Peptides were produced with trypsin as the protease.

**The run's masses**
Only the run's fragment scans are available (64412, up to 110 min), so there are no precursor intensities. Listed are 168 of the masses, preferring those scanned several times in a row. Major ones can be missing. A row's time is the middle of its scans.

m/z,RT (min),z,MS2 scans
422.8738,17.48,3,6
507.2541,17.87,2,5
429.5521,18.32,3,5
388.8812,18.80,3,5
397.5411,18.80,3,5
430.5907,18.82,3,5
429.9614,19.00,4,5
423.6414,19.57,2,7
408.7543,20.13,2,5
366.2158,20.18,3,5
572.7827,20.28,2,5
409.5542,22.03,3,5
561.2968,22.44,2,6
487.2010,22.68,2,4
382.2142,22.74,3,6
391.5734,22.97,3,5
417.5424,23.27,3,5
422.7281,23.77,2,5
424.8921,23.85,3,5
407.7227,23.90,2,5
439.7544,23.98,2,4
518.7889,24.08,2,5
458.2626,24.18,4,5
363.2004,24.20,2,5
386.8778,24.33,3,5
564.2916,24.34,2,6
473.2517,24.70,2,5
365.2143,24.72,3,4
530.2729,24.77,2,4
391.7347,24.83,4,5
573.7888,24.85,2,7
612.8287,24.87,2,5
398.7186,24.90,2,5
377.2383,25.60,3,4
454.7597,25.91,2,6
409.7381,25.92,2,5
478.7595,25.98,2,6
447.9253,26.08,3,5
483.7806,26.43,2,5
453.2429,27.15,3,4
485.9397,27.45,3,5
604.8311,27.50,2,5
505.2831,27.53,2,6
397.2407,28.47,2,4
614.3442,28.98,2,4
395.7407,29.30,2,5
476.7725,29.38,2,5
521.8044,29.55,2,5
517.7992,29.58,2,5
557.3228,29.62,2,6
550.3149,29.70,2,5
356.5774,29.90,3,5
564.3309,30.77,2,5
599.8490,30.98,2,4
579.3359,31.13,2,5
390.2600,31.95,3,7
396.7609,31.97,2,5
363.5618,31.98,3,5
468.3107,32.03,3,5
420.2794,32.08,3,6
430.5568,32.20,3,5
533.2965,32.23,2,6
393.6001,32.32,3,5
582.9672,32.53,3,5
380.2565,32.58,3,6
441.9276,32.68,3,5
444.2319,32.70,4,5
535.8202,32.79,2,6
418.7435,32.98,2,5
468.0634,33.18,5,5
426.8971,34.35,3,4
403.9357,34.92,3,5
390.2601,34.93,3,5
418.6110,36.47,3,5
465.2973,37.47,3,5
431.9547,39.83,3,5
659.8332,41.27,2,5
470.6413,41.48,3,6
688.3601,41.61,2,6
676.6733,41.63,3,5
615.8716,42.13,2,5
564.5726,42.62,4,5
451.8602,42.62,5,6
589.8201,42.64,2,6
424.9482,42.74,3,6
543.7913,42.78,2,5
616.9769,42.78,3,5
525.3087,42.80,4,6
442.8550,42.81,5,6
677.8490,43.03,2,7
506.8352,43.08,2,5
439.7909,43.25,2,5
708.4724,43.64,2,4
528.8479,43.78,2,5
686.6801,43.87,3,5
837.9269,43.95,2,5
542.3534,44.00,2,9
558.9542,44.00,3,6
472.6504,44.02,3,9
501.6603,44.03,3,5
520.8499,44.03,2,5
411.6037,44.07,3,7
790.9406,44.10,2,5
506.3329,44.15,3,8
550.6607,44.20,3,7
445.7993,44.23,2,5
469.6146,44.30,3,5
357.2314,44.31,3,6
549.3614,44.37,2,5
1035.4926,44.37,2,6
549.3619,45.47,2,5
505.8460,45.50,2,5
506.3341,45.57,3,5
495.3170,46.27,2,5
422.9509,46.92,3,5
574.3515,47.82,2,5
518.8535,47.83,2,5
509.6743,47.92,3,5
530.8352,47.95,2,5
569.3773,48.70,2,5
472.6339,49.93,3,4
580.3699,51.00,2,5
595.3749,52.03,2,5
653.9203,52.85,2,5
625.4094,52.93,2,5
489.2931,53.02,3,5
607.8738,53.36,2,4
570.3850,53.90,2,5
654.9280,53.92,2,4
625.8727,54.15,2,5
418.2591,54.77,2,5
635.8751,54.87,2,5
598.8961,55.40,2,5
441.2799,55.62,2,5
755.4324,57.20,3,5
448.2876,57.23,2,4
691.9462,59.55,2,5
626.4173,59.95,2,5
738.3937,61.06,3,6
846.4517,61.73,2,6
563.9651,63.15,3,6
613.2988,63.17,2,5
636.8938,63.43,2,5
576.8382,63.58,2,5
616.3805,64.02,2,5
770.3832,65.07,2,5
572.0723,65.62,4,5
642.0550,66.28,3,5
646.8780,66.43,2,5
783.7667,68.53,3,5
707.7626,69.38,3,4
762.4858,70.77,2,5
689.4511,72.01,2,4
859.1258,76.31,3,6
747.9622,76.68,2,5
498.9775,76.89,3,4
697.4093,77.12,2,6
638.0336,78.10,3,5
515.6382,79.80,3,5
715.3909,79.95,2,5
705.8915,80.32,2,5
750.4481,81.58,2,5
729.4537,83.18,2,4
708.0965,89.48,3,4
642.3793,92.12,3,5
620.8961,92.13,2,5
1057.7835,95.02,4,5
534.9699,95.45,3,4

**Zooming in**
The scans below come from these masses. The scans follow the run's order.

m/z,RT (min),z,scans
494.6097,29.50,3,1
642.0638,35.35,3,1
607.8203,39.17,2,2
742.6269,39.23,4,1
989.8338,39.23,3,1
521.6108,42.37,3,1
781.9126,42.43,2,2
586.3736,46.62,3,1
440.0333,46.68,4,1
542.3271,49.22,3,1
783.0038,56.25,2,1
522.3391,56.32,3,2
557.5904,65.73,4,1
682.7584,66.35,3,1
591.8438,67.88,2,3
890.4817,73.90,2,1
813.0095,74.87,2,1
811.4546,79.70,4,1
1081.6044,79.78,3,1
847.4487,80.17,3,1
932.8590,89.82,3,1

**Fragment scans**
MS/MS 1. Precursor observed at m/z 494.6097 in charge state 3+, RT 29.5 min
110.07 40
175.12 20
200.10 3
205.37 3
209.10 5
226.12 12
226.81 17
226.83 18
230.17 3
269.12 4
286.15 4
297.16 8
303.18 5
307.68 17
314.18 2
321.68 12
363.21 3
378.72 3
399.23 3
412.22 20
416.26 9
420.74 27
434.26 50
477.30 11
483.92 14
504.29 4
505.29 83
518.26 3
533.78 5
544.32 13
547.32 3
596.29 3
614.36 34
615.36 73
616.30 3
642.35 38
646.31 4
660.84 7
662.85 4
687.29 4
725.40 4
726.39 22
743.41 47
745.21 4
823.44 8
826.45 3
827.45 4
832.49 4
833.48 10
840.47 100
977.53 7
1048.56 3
Rank 1: (+304.21)-EAHPQAQLQR
ID confidence: 99%
Explained peaks: 175.12: y1 | 303.18: y2 | 416.26: y3 | 544.32: y4 | 615.36: y5 | 743.41: y6 | 840.47: y7 | 420.74: y7^2 | 977.53: y8 | 1048.56: y9 | 434.26: b1 | 505.29: b2 | 642.35: b3 | 321.68: b3^2 | 533.78: b7^2 | 286.15: y2-17 | 399.23: y3-17 | 726.39: y6-17 | 823.44: y7-17 | 412.22: y7-17^2 | 477.30: a2 | 614.36: a3 | 200.10: int. QA | 209.10: int. AH | 226.12: int. PQ | 297.16: int. PQA | 110.07: imm(H)

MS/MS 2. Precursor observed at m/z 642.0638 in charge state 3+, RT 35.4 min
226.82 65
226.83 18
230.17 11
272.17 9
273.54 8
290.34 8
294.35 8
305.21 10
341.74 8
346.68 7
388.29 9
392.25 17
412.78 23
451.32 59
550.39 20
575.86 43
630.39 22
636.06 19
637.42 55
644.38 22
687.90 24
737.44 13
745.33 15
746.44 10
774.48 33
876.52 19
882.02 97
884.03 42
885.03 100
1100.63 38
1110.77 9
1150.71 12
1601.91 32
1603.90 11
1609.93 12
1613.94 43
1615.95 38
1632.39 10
Rank 1: (+304.21)-SK(+304.21)PTQHSVK(+304.21)
ID confidence: 99%
Explained peaks: 451.32: y1 | 550.39: y2 | 637.42: y3 | 774.48: y4 | 1100.63: y7 | 392.25: b1 | 412.78: b2^2 | 1150.71: b5 | 575.86: b5^2 | 644.38: b6^2 | 687.90: b7^2 | 737.44: b8^2 | 636.06: parent-18^3 | 305.21: tag ion

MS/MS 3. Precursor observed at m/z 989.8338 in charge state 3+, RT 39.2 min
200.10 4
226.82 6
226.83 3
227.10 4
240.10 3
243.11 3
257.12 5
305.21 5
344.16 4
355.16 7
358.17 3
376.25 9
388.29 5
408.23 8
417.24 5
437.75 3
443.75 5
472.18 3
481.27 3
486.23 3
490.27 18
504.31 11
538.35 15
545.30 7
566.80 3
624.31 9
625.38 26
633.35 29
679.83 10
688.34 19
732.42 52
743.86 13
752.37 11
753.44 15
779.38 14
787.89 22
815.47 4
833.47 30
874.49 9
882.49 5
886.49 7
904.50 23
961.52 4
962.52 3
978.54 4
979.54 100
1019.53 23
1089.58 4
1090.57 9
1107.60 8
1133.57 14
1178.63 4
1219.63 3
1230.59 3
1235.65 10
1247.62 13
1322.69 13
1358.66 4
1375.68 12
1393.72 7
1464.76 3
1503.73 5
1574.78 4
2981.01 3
Rank 1: (+304.21)-AQEVTADNNQQAASGAQPEQSK(+304.21)S
ID confidence: 99%
Explained peaks: 538.35: y2 | 625.38: y3 | 753.44: y4 | 882.49: y5 | 979.54: y6 | 490.27: y6^2 | 1107.60: y7 | 1178.63: y8 | 1235.65: y9 | 1322.69: y10 | 1393.72: y11 | 1464.76: y12 | 376.25: b1 | 504.31: b2 | 633.35: b3 | 732.42: b4 | 833.47: b5 | 904.50: b6 | 1019.53: b7 | 1133.57: b8 | 1247.62: b9 | 1375.68: b10 | 1503.73: b11 | 1574.78: b12 | 961.52: y6-18 | 962.52: y6-17 | 481.27: y6-18^2 | 1089.58: y7-18 | 1090.57: y7-17 | 545.30: y7-18^2 | 886.49: b6-18 | 1230.59: b9-17 | 1219.63: a9 | 200.10: int. QA | 227.10: int. PE | 243.11: int. NQ | 257.12: int. QQ | 344.16: int. SGAQ | 355.16: int. QPE | 358.17: int. QAAS | 472.18: int. DNNQ | 874.49: int. PEQSK(+304.21) | 305.21: tag ion

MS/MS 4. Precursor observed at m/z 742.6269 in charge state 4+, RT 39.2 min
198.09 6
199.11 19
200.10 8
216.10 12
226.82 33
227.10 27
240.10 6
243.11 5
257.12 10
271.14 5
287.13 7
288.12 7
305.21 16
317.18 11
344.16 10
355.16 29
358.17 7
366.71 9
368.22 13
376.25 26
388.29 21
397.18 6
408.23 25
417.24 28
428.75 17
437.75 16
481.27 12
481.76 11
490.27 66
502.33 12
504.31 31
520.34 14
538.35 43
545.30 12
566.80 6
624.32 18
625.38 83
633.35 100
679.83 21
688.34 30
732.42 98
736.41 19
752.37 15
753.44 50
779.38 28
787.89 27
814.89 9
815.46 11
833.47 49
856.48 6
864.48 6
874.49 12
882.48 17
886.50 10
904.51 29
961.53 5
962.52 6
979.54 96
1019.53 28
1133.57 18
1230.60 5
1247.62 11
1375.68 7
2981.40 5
The same neutral mass as scan 3, at another charge and at about the same time. The peaks in common include that scan's b9, b10, y2, y3, y4, y5, y6 and y6^2.
Rank 1: (+304.21)-AQEVTADNNQQAASGAQPEQSK(+304.21)S
ID confidence: 99%
Explained peaks: 538.35: y2 | 625.38: y3 | 753.44: y4 | 882.48: y5 | 979.54: y6 | 490.27: y6^2 | 376.25: b1 | 504.31: b2 | 633.35: b3 | 732.42: b4 | 833.47: b5 | 904.51: b6 | 1019.53: b7 | 1133.57: b8 | 1247.62: b9 | 1375.68: b10 | 520.34: y2-18 | 736.41: y4-17 | 368.22: y4-18^2 | 864.48: y5-18 | 961.53: y6-18 | 962.52: y6-17 | 481.27: y6-18^2 | 481.76: y6-17^2 | 545.30: y7-18^2 | 815.46: b5-18 | 886.50: b6-18 | 1230.60: b9-17 | 198.09: int. QS-18 | 199.11: int. PE-28 | 200.10: int. QA | 216.10: int. QS | 227.10: int. PE | 243.11: int. NQ | 257.12: int. QQ | 271.14: int. QAA | 287.13: int. AASG | 288.12: int. TAD | 344.16: int. SGAQ | 355.16: int. QPE | 358.17: int. QAAS | 874.49: int. PEQSK(+304.21) | 305.21: tag ion

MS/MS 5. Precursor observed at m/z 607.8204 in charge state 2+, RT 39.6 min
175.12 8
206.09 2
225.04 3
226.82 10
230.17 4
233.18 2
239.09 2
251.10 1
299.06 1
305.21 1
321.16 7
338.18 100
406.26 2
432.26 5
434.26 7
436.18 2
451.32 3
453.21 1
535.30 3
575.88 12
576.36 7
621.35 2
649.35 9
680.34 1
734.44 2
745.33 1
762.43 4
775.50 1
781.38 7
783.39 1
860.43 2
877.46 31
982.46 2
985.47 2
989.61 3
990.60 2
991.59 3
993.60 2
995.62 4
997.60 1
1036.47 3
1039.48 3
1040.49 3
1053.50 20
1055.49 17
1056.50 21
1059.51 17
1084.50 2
Rank 1: (+304.21)-ETNIDYR
ID confidence: 99%
Explained peaks: 175.12: y1 | 338.18: y2 | 453.21: y3 | 680.34: y5 | 781.38: y6 | 434.26: b1 | 535.30: b2 | 649.35: b3 | 762.43: b4 | 877.46: b5 | 321.16: y2-17 | 436.18: y3-17 | 860.43: b5-17 | 406.26: a1 | 621.35: a3 | 734.44: a4 | 305.21: tag ion

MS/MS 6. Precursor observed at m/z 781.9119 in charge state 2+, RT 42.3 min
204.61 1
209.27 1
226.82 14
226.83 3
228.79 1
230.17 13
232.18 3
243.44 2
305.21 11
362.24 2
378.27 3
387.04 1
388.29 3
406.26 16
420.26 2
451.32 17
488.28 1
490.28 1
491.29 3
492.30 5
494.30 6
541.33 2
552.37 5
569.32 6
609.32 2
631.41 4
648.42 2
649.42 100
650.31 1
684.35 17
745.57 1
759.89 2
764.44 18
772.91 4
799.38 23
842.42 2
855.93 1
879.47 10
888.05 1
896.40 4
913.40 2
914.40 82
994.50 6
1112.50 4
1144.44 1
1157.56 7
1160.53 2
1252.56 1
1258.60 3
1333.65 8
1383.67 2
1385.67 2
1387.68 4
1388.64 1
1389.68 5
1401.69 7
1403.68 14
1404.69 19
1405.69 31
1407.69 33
Rank 1: (+304.21)-TYDDDPTK(+304.21)
ID confidence: 99%
Explained peaks: 451.32: y1 | 552.37: y2 | 649.42: y3 | 764.44: y4 | 879.47: y5 | 994.50: y6 | 1157.56: y7 | 406.26: b1 | 569.32: b2 | 684.35: b3 | 799.38: b4 | 914.40: b5 | 1112.50: b7 | 631.41: y3-18 | 896.40: b5-18 | 378.27: a1 | 541.33: a2 | 772.91: parent-18^2 | 305.21: tag ion

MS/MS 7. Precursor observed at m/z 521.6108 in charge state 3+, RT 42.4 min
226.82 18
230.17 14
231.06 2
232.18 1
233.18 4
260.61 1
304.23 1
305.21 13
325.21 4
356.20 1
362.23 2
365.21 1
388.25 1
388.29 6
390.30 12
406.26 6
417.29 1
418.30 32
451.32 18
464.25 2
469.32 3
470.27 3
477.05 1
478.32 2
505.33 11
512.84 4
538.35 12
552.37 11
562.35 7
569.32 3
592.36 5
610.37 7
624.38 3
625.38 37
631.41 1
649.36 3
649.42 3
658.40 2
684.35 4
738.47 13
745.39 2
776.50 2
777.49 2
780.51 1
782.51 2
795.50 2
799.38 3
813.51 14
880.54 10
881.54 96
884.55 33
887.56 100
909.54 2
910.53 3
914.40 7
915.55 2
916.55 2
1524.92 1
The same neutral mass as scan 6, in a different charge state and at about the same time. Shared peaks include scan 6's b1, b2, b3, b4, b5, y1, y2 and y3.
Rank 1: (+304.21)-TYDDDPTK(+304.21)
ID confidence: 90%
Explained peaks: 451.32: y1 | 552.37: y2 | 649.42: y3 | 325.21: y3^2 | 406.26: b1 | 569.32: b2 | 684.35: b3 | 799.38: b4 | 914.40: b5 | 631.41: y3-18 | 305.21: tag ion

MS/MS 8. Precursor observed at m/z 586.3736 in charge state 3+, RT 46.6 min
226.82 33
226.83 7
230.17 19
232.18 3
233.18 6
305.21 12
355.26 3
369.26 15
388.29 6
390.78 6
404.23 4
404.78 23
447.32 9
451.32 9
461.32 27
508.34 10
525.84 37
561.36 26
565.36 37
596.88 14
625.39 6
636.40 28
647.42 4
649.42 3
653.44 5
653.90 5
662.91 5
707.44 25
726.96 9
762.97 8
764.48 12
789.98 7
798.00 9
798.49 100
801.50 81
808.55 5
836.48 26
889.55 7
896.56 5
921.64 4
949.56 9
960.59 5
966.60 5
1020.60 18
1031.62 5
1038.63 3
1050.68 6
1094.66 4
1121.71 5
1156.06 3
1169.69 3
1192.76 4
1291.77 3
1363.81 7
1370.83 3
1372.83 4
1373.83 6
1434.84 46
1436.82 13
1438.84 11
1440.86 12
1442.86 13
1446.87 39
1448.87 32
Rank 1: (+304.21)-K(+304.21)AIEAAGGK(+304.21)
ID confidence: 99%
Explained peaks: 451.32: y1 | 508.34: y2 | 565.36: y3 | 636.40: y4 | 707.44: y5 | 836.48: y6 | 949.56: y7 | 1020.60: y8 | 369.26: b1^2 | 808.55: b2 | 404.78: b2^2 | 921.64: b3 | 461.32: b3^2 | 1050.68: b4 | 525.84: b4^2 | 1121.71: b5 | 561.36: b5^2 | 1192.76: b6 | 596.88: b6^2 | 625.39: b7^2 | 653.90: b8^2 | 305.21: tag ion

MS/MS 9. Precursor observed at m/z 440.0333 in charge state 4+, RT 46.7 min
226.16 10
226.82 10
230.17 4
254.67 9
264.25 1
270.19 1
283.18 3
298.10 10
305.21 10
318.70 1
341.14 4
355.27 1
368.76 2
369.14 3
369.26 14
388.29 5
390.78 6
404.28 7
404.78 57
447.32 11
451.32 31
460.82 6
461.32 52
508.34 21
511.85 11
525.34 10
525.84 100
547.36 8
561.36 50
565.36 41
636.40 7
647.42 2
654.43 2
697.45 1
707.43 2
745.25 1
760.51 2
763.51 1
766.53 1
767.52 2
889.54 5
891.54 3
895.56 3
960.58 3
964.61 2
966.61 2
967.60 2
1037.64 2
The same neutral mass as scan 8, at another charge and at about the same time. Shared peaks include scan 8's b3^2, b4^2, b5^2, y1, y2, y3, y4 and y5.
Rank 1: (+304.21)-K(+304.21)AIEAAGGK(+304.21)
ID confidence: 99%
Explained peaks: 451.32: y1 | 226.16: y1^2 | 508.34: y2 | 254.67: y2^2 | 565.36: y3 | 283.18: y3^2 | 636.40: y4 | 318.70: y4^2 | 707.43: y5 | 369.26: b1^2 | 404.78: b2^2 | 461.32: b3^2 | 525.84: b4^2 | 561.36: b5^2 | 305.21: tag ion

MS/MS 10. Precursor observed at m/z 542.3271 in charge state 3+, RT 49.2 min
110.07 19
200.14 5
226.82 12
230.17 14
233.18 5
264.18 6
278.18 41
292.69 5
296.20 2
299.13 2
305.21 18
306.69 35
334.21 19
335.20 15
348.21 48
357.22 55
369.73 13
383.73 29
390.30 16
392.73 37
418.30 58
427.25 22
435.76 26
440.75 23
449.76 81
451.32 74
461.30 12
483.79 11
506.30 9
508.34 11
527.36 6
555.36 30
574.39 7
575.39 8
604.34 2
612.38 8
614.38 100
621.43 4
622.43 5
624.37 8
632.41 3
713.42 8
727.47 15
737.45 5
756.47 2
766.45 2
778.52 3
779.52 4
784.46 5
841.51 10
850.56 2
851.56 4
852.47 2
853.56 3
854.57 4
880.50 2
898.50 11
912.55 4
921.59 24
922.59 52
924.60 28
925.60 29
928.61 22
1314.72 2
Rank 1: (+304.21)-IHGTANIYK(+304.21)
ID confidence: 99%
Explained peaks: 451.32: y1 | 614.38: y2 | 727.47: y3 | 841.51: y4 | 912.55: y5 | 604.34: y8^2 | 418.30: b1 | 555.36: b2 | 278.18: b2^2 | 612.38: b3 | 306.69: b3^2 | 713.42: b4 | 357.22: b4^2 | 784.46: b5 | 392.73: b5^2 | 898.50: b6 | 449.76: b6^2 | 506.30: b7^2 | 348.21: b4-18^2 | 766.45: b5-18 | 383.73: b5-18^2 | 880.50: b6-18 | 440.75: b6-18^2 | 390.30: a1 | 527.36: a2 | 756.47: a5 | 110.07: imm(H) | 305.21: tag ion

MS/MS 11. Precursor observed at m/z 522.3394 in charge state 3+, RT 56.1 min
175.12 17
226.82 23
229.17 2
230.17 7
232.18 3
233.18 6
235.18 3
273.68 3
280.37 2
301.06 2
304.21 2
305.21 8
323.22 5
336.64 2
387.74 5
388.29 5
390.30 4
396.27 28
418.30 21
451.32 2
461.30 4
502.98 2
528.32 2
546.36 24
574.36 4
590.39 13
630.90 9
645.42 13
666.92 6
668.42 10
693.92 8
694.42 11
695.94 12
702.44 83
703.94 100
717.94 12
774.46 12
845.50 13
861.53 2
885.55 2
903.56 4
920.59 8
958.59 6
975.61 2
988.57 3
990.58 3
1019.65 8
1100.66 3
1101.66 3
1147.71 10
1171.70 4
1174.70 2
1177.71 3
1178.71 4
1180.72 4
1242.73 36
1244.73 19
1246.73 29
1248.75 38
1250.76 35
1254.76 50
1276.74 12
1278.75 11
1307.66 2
Rank 1: (+304.21)-LQVEAIK(+304.21)R
ID confidence: 99%
Explained peaks: 175.12: y1 | 304.21: y2^2 | 396.27: y4^2 | 920.59: y5 | 1019.65: y6 | 1147.71: y7 | 574.36: y7^2 | 418.30: b1 | 546.36: b2 | 645.42: b3 | 774.46: b4 | 845.50: b5 | 958.59: b6 | 695.94: b7^2 | 590.39: y2-17 | 903.56: y5-17 | 390.30: a1 | 305.21: tag ion

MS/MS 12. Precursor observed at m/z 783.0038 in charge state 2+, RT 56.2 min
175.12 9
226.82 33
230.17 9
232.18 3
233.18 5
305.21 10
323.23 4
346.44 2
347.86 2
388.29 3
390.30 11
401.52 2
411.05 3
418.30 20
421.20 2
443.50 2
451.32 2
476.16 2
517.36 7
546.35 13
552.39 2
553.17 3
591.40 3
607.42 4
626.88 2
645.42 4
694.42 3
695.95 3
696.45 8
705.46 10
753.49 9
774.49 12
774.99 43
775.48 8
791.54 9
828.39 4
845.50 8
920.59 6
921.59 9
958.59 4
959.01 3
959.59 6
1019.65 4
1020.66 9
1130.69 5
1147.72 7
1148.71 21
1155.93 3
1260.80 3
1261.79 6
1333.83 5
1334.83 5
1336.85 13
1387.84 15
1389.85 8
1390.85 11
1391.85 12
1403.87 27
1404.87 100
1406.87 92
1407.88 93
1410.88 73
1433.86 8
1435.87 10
Same neutral mass as scan 11, at another charge and at about the same time. Shared peaks include that scan's b3, b5, b6, b7^2, y1, y5, y6 and y7.
Rank 1: (+304.21)-LQVEAIK(+304.21)R
ID confidence: 90%
Explained peaks: 175.12: y1 | 607.42: y2 | 791.54: y4 | 920.59: y5 | 1019.65: y6 | 1147.72: y7 | 418.30: b1 | 546.35: b2 | 645.42: b3 | 845.50: b5 | 958.59: b6 | 695.95: b7^2 | 1130.69: y7-17 | 390.30: a1 | 774.49: parent-17^2 | 305.21: tag ion

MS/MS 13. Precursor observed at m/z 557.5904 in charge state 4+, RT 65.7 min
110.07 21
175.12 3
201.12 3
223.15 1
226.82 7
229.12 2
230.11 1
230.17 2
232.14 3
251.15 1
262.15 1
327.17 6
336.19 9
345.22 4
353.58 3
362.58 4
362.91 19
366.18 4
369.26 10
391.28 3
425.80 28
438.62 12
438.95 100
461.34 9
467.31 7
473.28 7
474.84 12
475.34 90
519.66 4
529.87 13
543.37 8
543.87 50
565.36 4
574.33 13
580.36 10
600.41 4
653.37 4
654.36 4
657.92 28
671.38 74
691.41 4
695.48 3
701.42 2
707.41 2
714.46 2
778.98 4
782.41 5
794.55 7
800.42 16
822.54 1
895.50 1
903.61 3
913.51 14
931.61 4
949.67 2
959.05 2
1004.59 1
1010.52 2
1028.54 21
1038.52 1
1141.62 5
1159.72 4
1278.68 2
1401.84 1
Rank 1: (+304.21)-K(+304.21)IVHIDIEPTQIGR
ID confidence: 99%
Explained peaks: 175.12: y1 | 232.14: y2 | 345.22: y3 | 473.28: y4 | 574.33: y5 | 671.38: y6 | 336.19: y6^2 | 800.42: y7 | 913.51: y8 | 1028.54: y9 | 1141.62: y10 | 1278.68: y11 | 369.26: b1^2 | 425.80: b2^2 | 949.67: b3 | 475.34: b3^2 | 543.87: b4^2 | 362.91: b4^3 | 600.41: b5^2 | 657.92: b6^2 | 438.95: b6^3 | 714.46: b7^2 | 778.98: b8^2 | 519.66: b8^3 | 653.37: y6-18 | 654.36: y6-17 | 782.41: y7-18 | 895.50: y8-18 | 1010.52: y9-18 | 201.12: int. ID-28 | 223.15: int. HI-28 | 229.12: int. ID | 230.11: int. TQ | 251.15: int. HI | 327.17: int. PTQ | 366.18: int. HID | 110.07: imm(H)

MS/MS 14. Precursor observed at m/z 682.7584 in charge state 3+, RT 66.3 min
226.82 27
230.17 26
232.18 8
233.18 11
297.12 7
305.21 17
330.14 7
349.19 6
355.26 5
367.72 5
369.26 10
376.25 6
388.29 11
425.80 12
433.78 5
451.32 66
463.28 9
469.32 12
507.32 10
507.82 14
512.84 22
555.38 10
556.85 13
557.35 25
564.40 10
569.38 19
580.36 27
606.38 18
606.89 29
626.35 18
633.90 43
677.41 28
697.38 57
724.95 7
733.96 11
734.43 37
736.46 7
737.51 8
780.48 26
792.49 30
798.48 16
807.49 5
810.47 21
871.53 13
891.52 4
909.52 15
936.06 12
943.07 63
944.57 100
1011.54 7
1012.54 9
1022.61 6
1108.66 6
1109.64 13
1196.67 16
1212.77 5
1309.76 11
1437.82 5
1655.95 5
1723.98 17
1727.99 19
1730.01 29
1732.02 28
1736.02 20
Rank 1: (+304.21)-K(+304.21)ISSLESLEK(+304.21)
ID confidence: 99%
Explained peaks: 451.32: y1 | 580.36: y2 | 780.48: y4 | 909.52: y5 | 1022.61: y6 | 1109.64: y7 | 1196.67: y8 | 1309.76: y9 | 737.51: b1 | 369.26: b1^2 | 425.80: b2^2 | 469.32: b3^2 | 512.84: b4^2 | 569.38: b5^2 | 633.90: b6^2 | 677.41: b7^2 | 733.96: b8^2 | 798.48: b9^2 | 891.52: y5-18 | 724.95: b8-18^2 | 305.21: tag ion

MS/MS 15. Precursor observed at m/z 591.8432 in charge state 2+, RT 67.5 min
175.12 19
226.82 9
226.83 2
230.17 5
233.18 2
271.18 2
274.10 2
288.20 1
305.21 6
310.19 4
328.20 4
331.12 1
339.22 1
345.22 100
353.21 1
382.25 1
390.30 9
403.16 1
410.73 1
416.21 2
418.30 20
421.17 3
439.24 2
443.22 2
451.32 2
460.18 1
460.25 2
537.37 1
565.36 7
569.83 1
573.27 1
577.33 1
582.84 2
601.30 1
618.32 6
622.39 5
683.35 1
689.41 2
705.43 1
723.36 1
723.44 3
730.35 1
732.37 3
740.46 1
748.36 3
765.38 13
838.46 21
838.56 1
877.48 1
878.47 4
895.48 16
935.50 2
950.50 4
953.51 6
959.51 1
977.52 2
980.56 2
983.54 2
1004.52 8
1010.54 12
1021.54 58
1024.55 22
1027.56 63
Rank 1: (+304.21)-LFGTDGIR
ID confidence: 99%
Explained peaks: 175.12: y1 | 288.20: y2 | 345.22: y3 | 460.25: y4 | 618.32: y6 | 765.38: y7 | 418.30: b1 | 565.36: b2 | 622.39: b3 | 723.44: b4 | 838.46: b5 | 895.48: b6 | 271.18: y2-17 | 328.20: y3-17 | 443.22: y4-17 | 601.30: y6-17 | 748.36: y7-17 | 705.43: b4-18 | 877.48: b6-18 | 390.30: a1 | 537.37: a2 | 582.84: parent-18^2 | 274.10: int. GTD | 331.12: int. GTDG | 421.17: int. FGTD | 305.21: tag ion

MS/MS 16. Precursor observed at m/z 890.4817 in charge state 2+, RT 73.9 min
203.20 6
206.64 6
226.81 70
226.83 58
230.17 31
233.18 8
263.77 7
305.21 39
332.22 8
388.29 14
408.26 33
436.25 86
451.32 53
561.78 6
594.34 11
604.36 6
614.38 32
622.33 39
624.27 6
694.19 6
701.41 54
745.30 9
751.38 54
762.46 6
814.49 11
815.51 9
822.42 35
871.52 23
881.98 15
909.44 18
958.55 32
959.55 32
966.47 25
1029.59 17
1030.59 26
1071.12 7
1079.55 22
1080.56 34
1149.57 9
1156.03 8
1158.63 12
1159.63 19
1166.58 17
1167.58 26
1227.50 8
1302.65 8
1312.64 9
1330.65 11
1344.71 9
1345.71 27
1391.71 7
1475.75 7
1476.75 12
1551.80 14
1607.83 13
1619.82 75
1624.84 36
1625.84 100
Rank 1: (+304.21)-MWEASGLSYK(+304.21)
ID confidence: 99%
Explained peaks: 451.32: y1 | 614.38: y2 | 701.41: y3 | 814.49: y4 | 871.52: y5 | 958.55: y6 | 1029.59: y7 | 1158.63: y8 | 1344.71: y9 | 436.25: b1 | 622.33: b2 | 751.38: b3 | 822.42: b4 | 909.44: b5 | 966.47: b6 | 1079.55: b7 | 1166.58: b8 | 408.26: a1 | 594.34: a2 | 305.21: tag ion | 959.55: y6 iso1

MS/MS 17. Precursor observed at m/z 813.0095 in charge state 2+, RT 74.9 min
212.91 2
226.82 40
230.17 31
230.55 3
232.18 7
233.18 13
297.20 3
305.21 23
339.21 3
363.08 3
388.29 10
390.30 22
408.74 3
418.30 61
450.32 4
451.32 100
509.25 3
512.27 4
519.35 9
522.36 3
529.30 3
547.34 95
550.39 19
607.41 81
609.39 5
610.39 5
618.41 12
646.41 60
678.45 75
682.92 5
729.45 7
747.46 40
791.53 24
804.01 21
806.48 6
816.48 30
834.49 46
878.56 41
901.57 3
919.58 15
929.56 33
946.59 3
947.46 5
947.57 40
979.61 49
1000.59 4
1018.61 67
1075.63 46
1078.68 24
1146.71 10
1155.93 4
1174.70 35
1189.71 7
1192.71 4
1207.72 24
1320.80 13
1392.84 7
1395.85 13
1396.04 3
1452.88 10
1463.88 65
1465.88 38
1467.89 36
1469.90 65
Rank 1: (+304.21)-LEVTSLAGVK(+304.21)
ID confidence: 99%
Explained peaks: 451.32: y1 | 550.39: y2 | 607.41: y3 | 678.45: y4 | 791.53: y5 | 878.56: y6 | 979.61: y7 | 1078.68: y8 | 1207.72: y9 | 418.30: b1 | 547.34: b2 | 646.41: b3 | 747.46: b4 | 834.49: b5 | 947.57: b6 | 1018.61: b7 | 1075.63: b8 | 1174.70: b9 | 1189.71: y9-18 | 729.45: b4-18 | 816.48: b5-18 | 929.56: b6-18 | 1000.59: b7-18 | 390.30: a1 | 519.35: a2 | 618.41: a3 | 919.58: a6 | 1146.71: a9 | 804.01: parent-18^2 | 305.21: tag ion

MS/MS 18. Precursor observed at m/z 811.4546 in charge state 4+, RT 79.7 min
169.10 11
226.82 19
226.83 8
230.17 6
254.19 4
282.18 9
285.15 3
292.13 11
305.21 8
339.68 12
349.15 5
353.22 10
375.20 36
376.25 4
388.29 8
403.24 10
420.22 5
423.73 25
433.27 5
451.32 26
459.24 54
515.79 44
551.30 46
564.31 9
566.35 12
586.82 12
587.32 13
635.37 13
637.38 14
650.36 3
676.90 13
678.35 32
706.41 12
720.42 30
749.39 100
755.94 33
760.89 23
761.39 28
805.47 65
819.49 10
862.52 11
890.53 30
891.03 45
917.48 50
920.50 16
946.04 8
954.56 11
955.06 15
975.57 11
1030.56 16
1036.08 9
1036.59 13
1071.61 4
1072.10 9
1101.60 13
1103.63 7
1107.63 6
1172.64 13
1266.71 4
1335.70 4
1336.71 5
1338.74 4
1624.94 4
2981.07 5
Rank 1: (+304.21)-AGMNAPAIAAYQGVLASK(+304.21)DPAADK(+304.21)
ID confidence: 99%
Explained peaks: 451.32: y1 | 566.35: y2 | 637.38: y3 | 805.47: y5 | 403.24: y5^2 | 920.50: y6 | 676.90: y7^2 | 720.42: y8^2 | 755.94: y9^2 | 890.53: y12^2 | 954.56: y13^2 | 1036.08: y14^2 | 1071.61: y15^2 | 376.25: b1 | 433.27: b2 | 564.31: b3 | 678.35: b4 | 749.39: b5 | 917.48: b7 | 1030.56: b8 | 1101.60: b9 | 1172.64: b10 | 1335.70: b11 | 946.04: y13-17^2 | 650.36: a4 | 169.10: int. AP | 282.18: int. PAI | 285.15: int. QGV | 292.13: int. YQ | 349.15: int. YQG | 353.22: int. APAI | 635.37: int. SK(+304.21)D | 706.41: int. ASK(+304.21)D | 305.21: tag ion | 891.03: y12^2 iso1 | 955.06: y13^2 iso1 | 1036.59: y14^2 iso1 | 1336.71: b11 iso1

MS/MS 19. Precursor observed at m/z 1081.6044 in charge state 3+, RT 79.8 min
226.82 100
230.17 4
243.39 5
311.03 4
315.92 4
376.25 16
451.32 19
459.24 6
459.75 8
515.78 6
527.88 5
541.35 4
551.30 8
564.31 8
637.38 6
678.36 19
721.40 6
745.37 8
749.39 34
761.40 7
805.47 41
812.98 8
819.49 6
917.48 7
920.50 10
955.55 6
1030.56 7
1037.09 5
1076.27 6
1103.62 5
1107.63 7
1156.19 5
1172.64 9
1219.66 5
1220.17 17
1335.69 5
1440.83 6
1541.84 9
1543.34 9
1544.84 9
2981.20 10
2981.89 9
Same neutral mass as scan 18, in a different charge state and at about the same time. Shared peaks include that scan's b7, b8, b10, b11, y1, y3, y5 and y6.
Rank 1: (+304.21)-AGMNAPAIAAYQGVLASK(+304.21)DPAADK(+304.21)
ID confidence: 99%
Explained peaks: 451.32: y1 | 637.38: y3 | 805.47: y5 | 920.50: y6 | 376.25: b1 | 564.31: b3 | 678.36: b4 | 749.39: b5 | 917.48: b7 | 1030.56: b8 | 1172.64: b10 | 1335.69: b11 | 1219.66: b19^2

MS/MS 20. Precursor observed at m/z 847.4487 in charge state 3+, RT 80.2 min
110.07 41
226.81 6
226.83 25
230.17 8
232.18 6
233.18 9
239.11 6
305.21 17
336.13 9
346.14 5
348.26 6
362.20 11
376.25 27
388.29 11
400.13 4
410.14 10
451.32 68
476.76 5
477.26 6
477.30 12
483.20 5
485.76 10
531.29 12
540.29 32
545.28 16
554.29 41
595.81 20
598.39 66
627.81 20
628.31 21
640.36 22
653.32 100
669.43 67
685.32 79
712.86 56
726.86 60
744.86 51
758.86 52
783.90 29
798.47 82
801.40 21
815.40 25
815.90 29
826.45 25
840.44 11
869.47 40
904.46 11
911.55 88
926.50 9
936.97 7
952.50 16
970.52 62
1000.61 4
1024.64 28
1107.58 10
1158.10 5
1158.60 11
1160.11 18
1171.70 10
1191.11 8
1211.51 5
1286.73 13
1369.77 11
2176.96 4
Rank 1: (+304.21)-ATYTQTHM(+15.99)DFIIEAFK(+304.21)
ID confidence: 99%
Explained peaks: 451.32: y1 | 598.39: y2 | 669.43: y3 | 798.47: y4 | 911.55: y5 | 1024.64: y6 | 1171.70: y7 | 1286.73: y8 | 376.25: b1 | 477.30: b2 | 640.36: b3 | 869.47: b5 | 970.52: b6 | 1107.58: b7 | 554.29: b7^2 | 627.81: b8^2 | 685.32: b9^2 | 758.86: b10^2 | 815.40: b11^2 | 1369.77: y9-64 | 952.50: b6-18 | 545.28: b7-18^2 | 348.26: a1 | 239.11: int. TH | 400.13: int. HM(+15.99)D | 410.14: int. M(+15.99)DF | 110.07: imm(H) | 305.21: tag ion | 628.31: b8^2 iso1 | 815.90: b11^2 iso1

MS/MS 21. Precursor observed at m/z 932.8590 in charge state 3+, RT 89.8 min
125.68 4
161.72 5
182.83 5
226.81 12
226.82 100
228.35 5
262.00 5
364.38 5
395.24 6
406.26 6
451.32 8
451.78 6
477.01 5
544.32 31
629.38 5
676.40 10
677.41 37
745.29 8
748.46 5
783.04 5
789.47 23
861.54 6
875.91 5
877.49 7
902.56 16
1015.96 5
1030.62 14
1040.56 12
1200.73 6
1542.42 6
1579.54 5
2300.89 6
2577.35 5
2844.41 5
Rank 1: (+304.21)-TAQALLQGLGGLDTLYAEPEK(+304.21)
ID confidence: 99%
Explained peaks: 451.32: y1 | 677.41: y3 | 877.49: y5 | 1040.56: y6 | 406.26: b1 | 676.40: b4 | 789.47: b5 | 902.56: b6 | 1030.62: b7 | 1200.73: b9

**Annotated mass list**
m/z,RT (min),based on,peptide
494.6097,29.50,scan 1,(+304.21)-EAHPQAQLQR
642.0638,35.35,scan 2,(+304.21)-SK(+304.21)PTQHSVK(+304.21)
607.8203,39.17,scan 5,(+304.21)-ETNIDYR
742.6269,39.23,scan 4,(+304.21)-AQEVTADNNQQAASGAQPEQSK(+304.21)S
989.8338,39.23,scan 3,(+304.21)-AQEVTADNNQQAASGAQPEQSK(+304.21)S
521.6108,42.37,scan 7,(+304.21)-TYDDDPTK(+304.21)
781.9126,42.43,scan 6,(+304.21)-TYDDDPTK(+304.21)
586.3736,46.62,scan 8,(+304.21)-K(+304.21)AIEAAGGK(+304.21)
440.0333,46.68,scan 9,(+304.21)-K(+304.21)AIEAAGGK(+304.21)
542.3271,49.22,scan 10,(+304.21)-IHGTANIYK(+304.21)
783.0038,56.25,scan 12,(+304.21)-LQVEAIK(+304.21)R
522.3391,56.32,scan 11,(+304.21)-LQVEAIK(+304.21)R
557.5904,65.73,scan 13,(+304.21)-K(+304.21)IVHIDIEPTQIGR
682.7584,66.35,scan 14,(+304.21)-K(+304.21)ISSLESLEK(+304.21)
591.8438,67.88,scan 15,(+304.21)-LFGTDGIR
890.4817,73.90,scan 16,(+304.21)-MWEASGLSYK(+304.21)
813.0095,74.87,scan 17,(+304.21)-LEVTSLAGVK(+304.21)
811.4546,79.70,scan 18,(+304.21)-AGMNAPAIAAYQGVLASK(+304.21)DPAADK(+304.21)
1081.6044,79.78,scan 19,(+304.21)-AGMNAPAIAAYQGVLASK(+304.21)DPAADK(+304.21)
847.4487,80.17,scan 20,(+304.21)-ATYTQTHM(+15.99)DFIIEAFK(+304.21)
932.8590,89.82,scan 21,(+304.21)-TAQALLQGLGGLDTLYAEPEK(+304.21)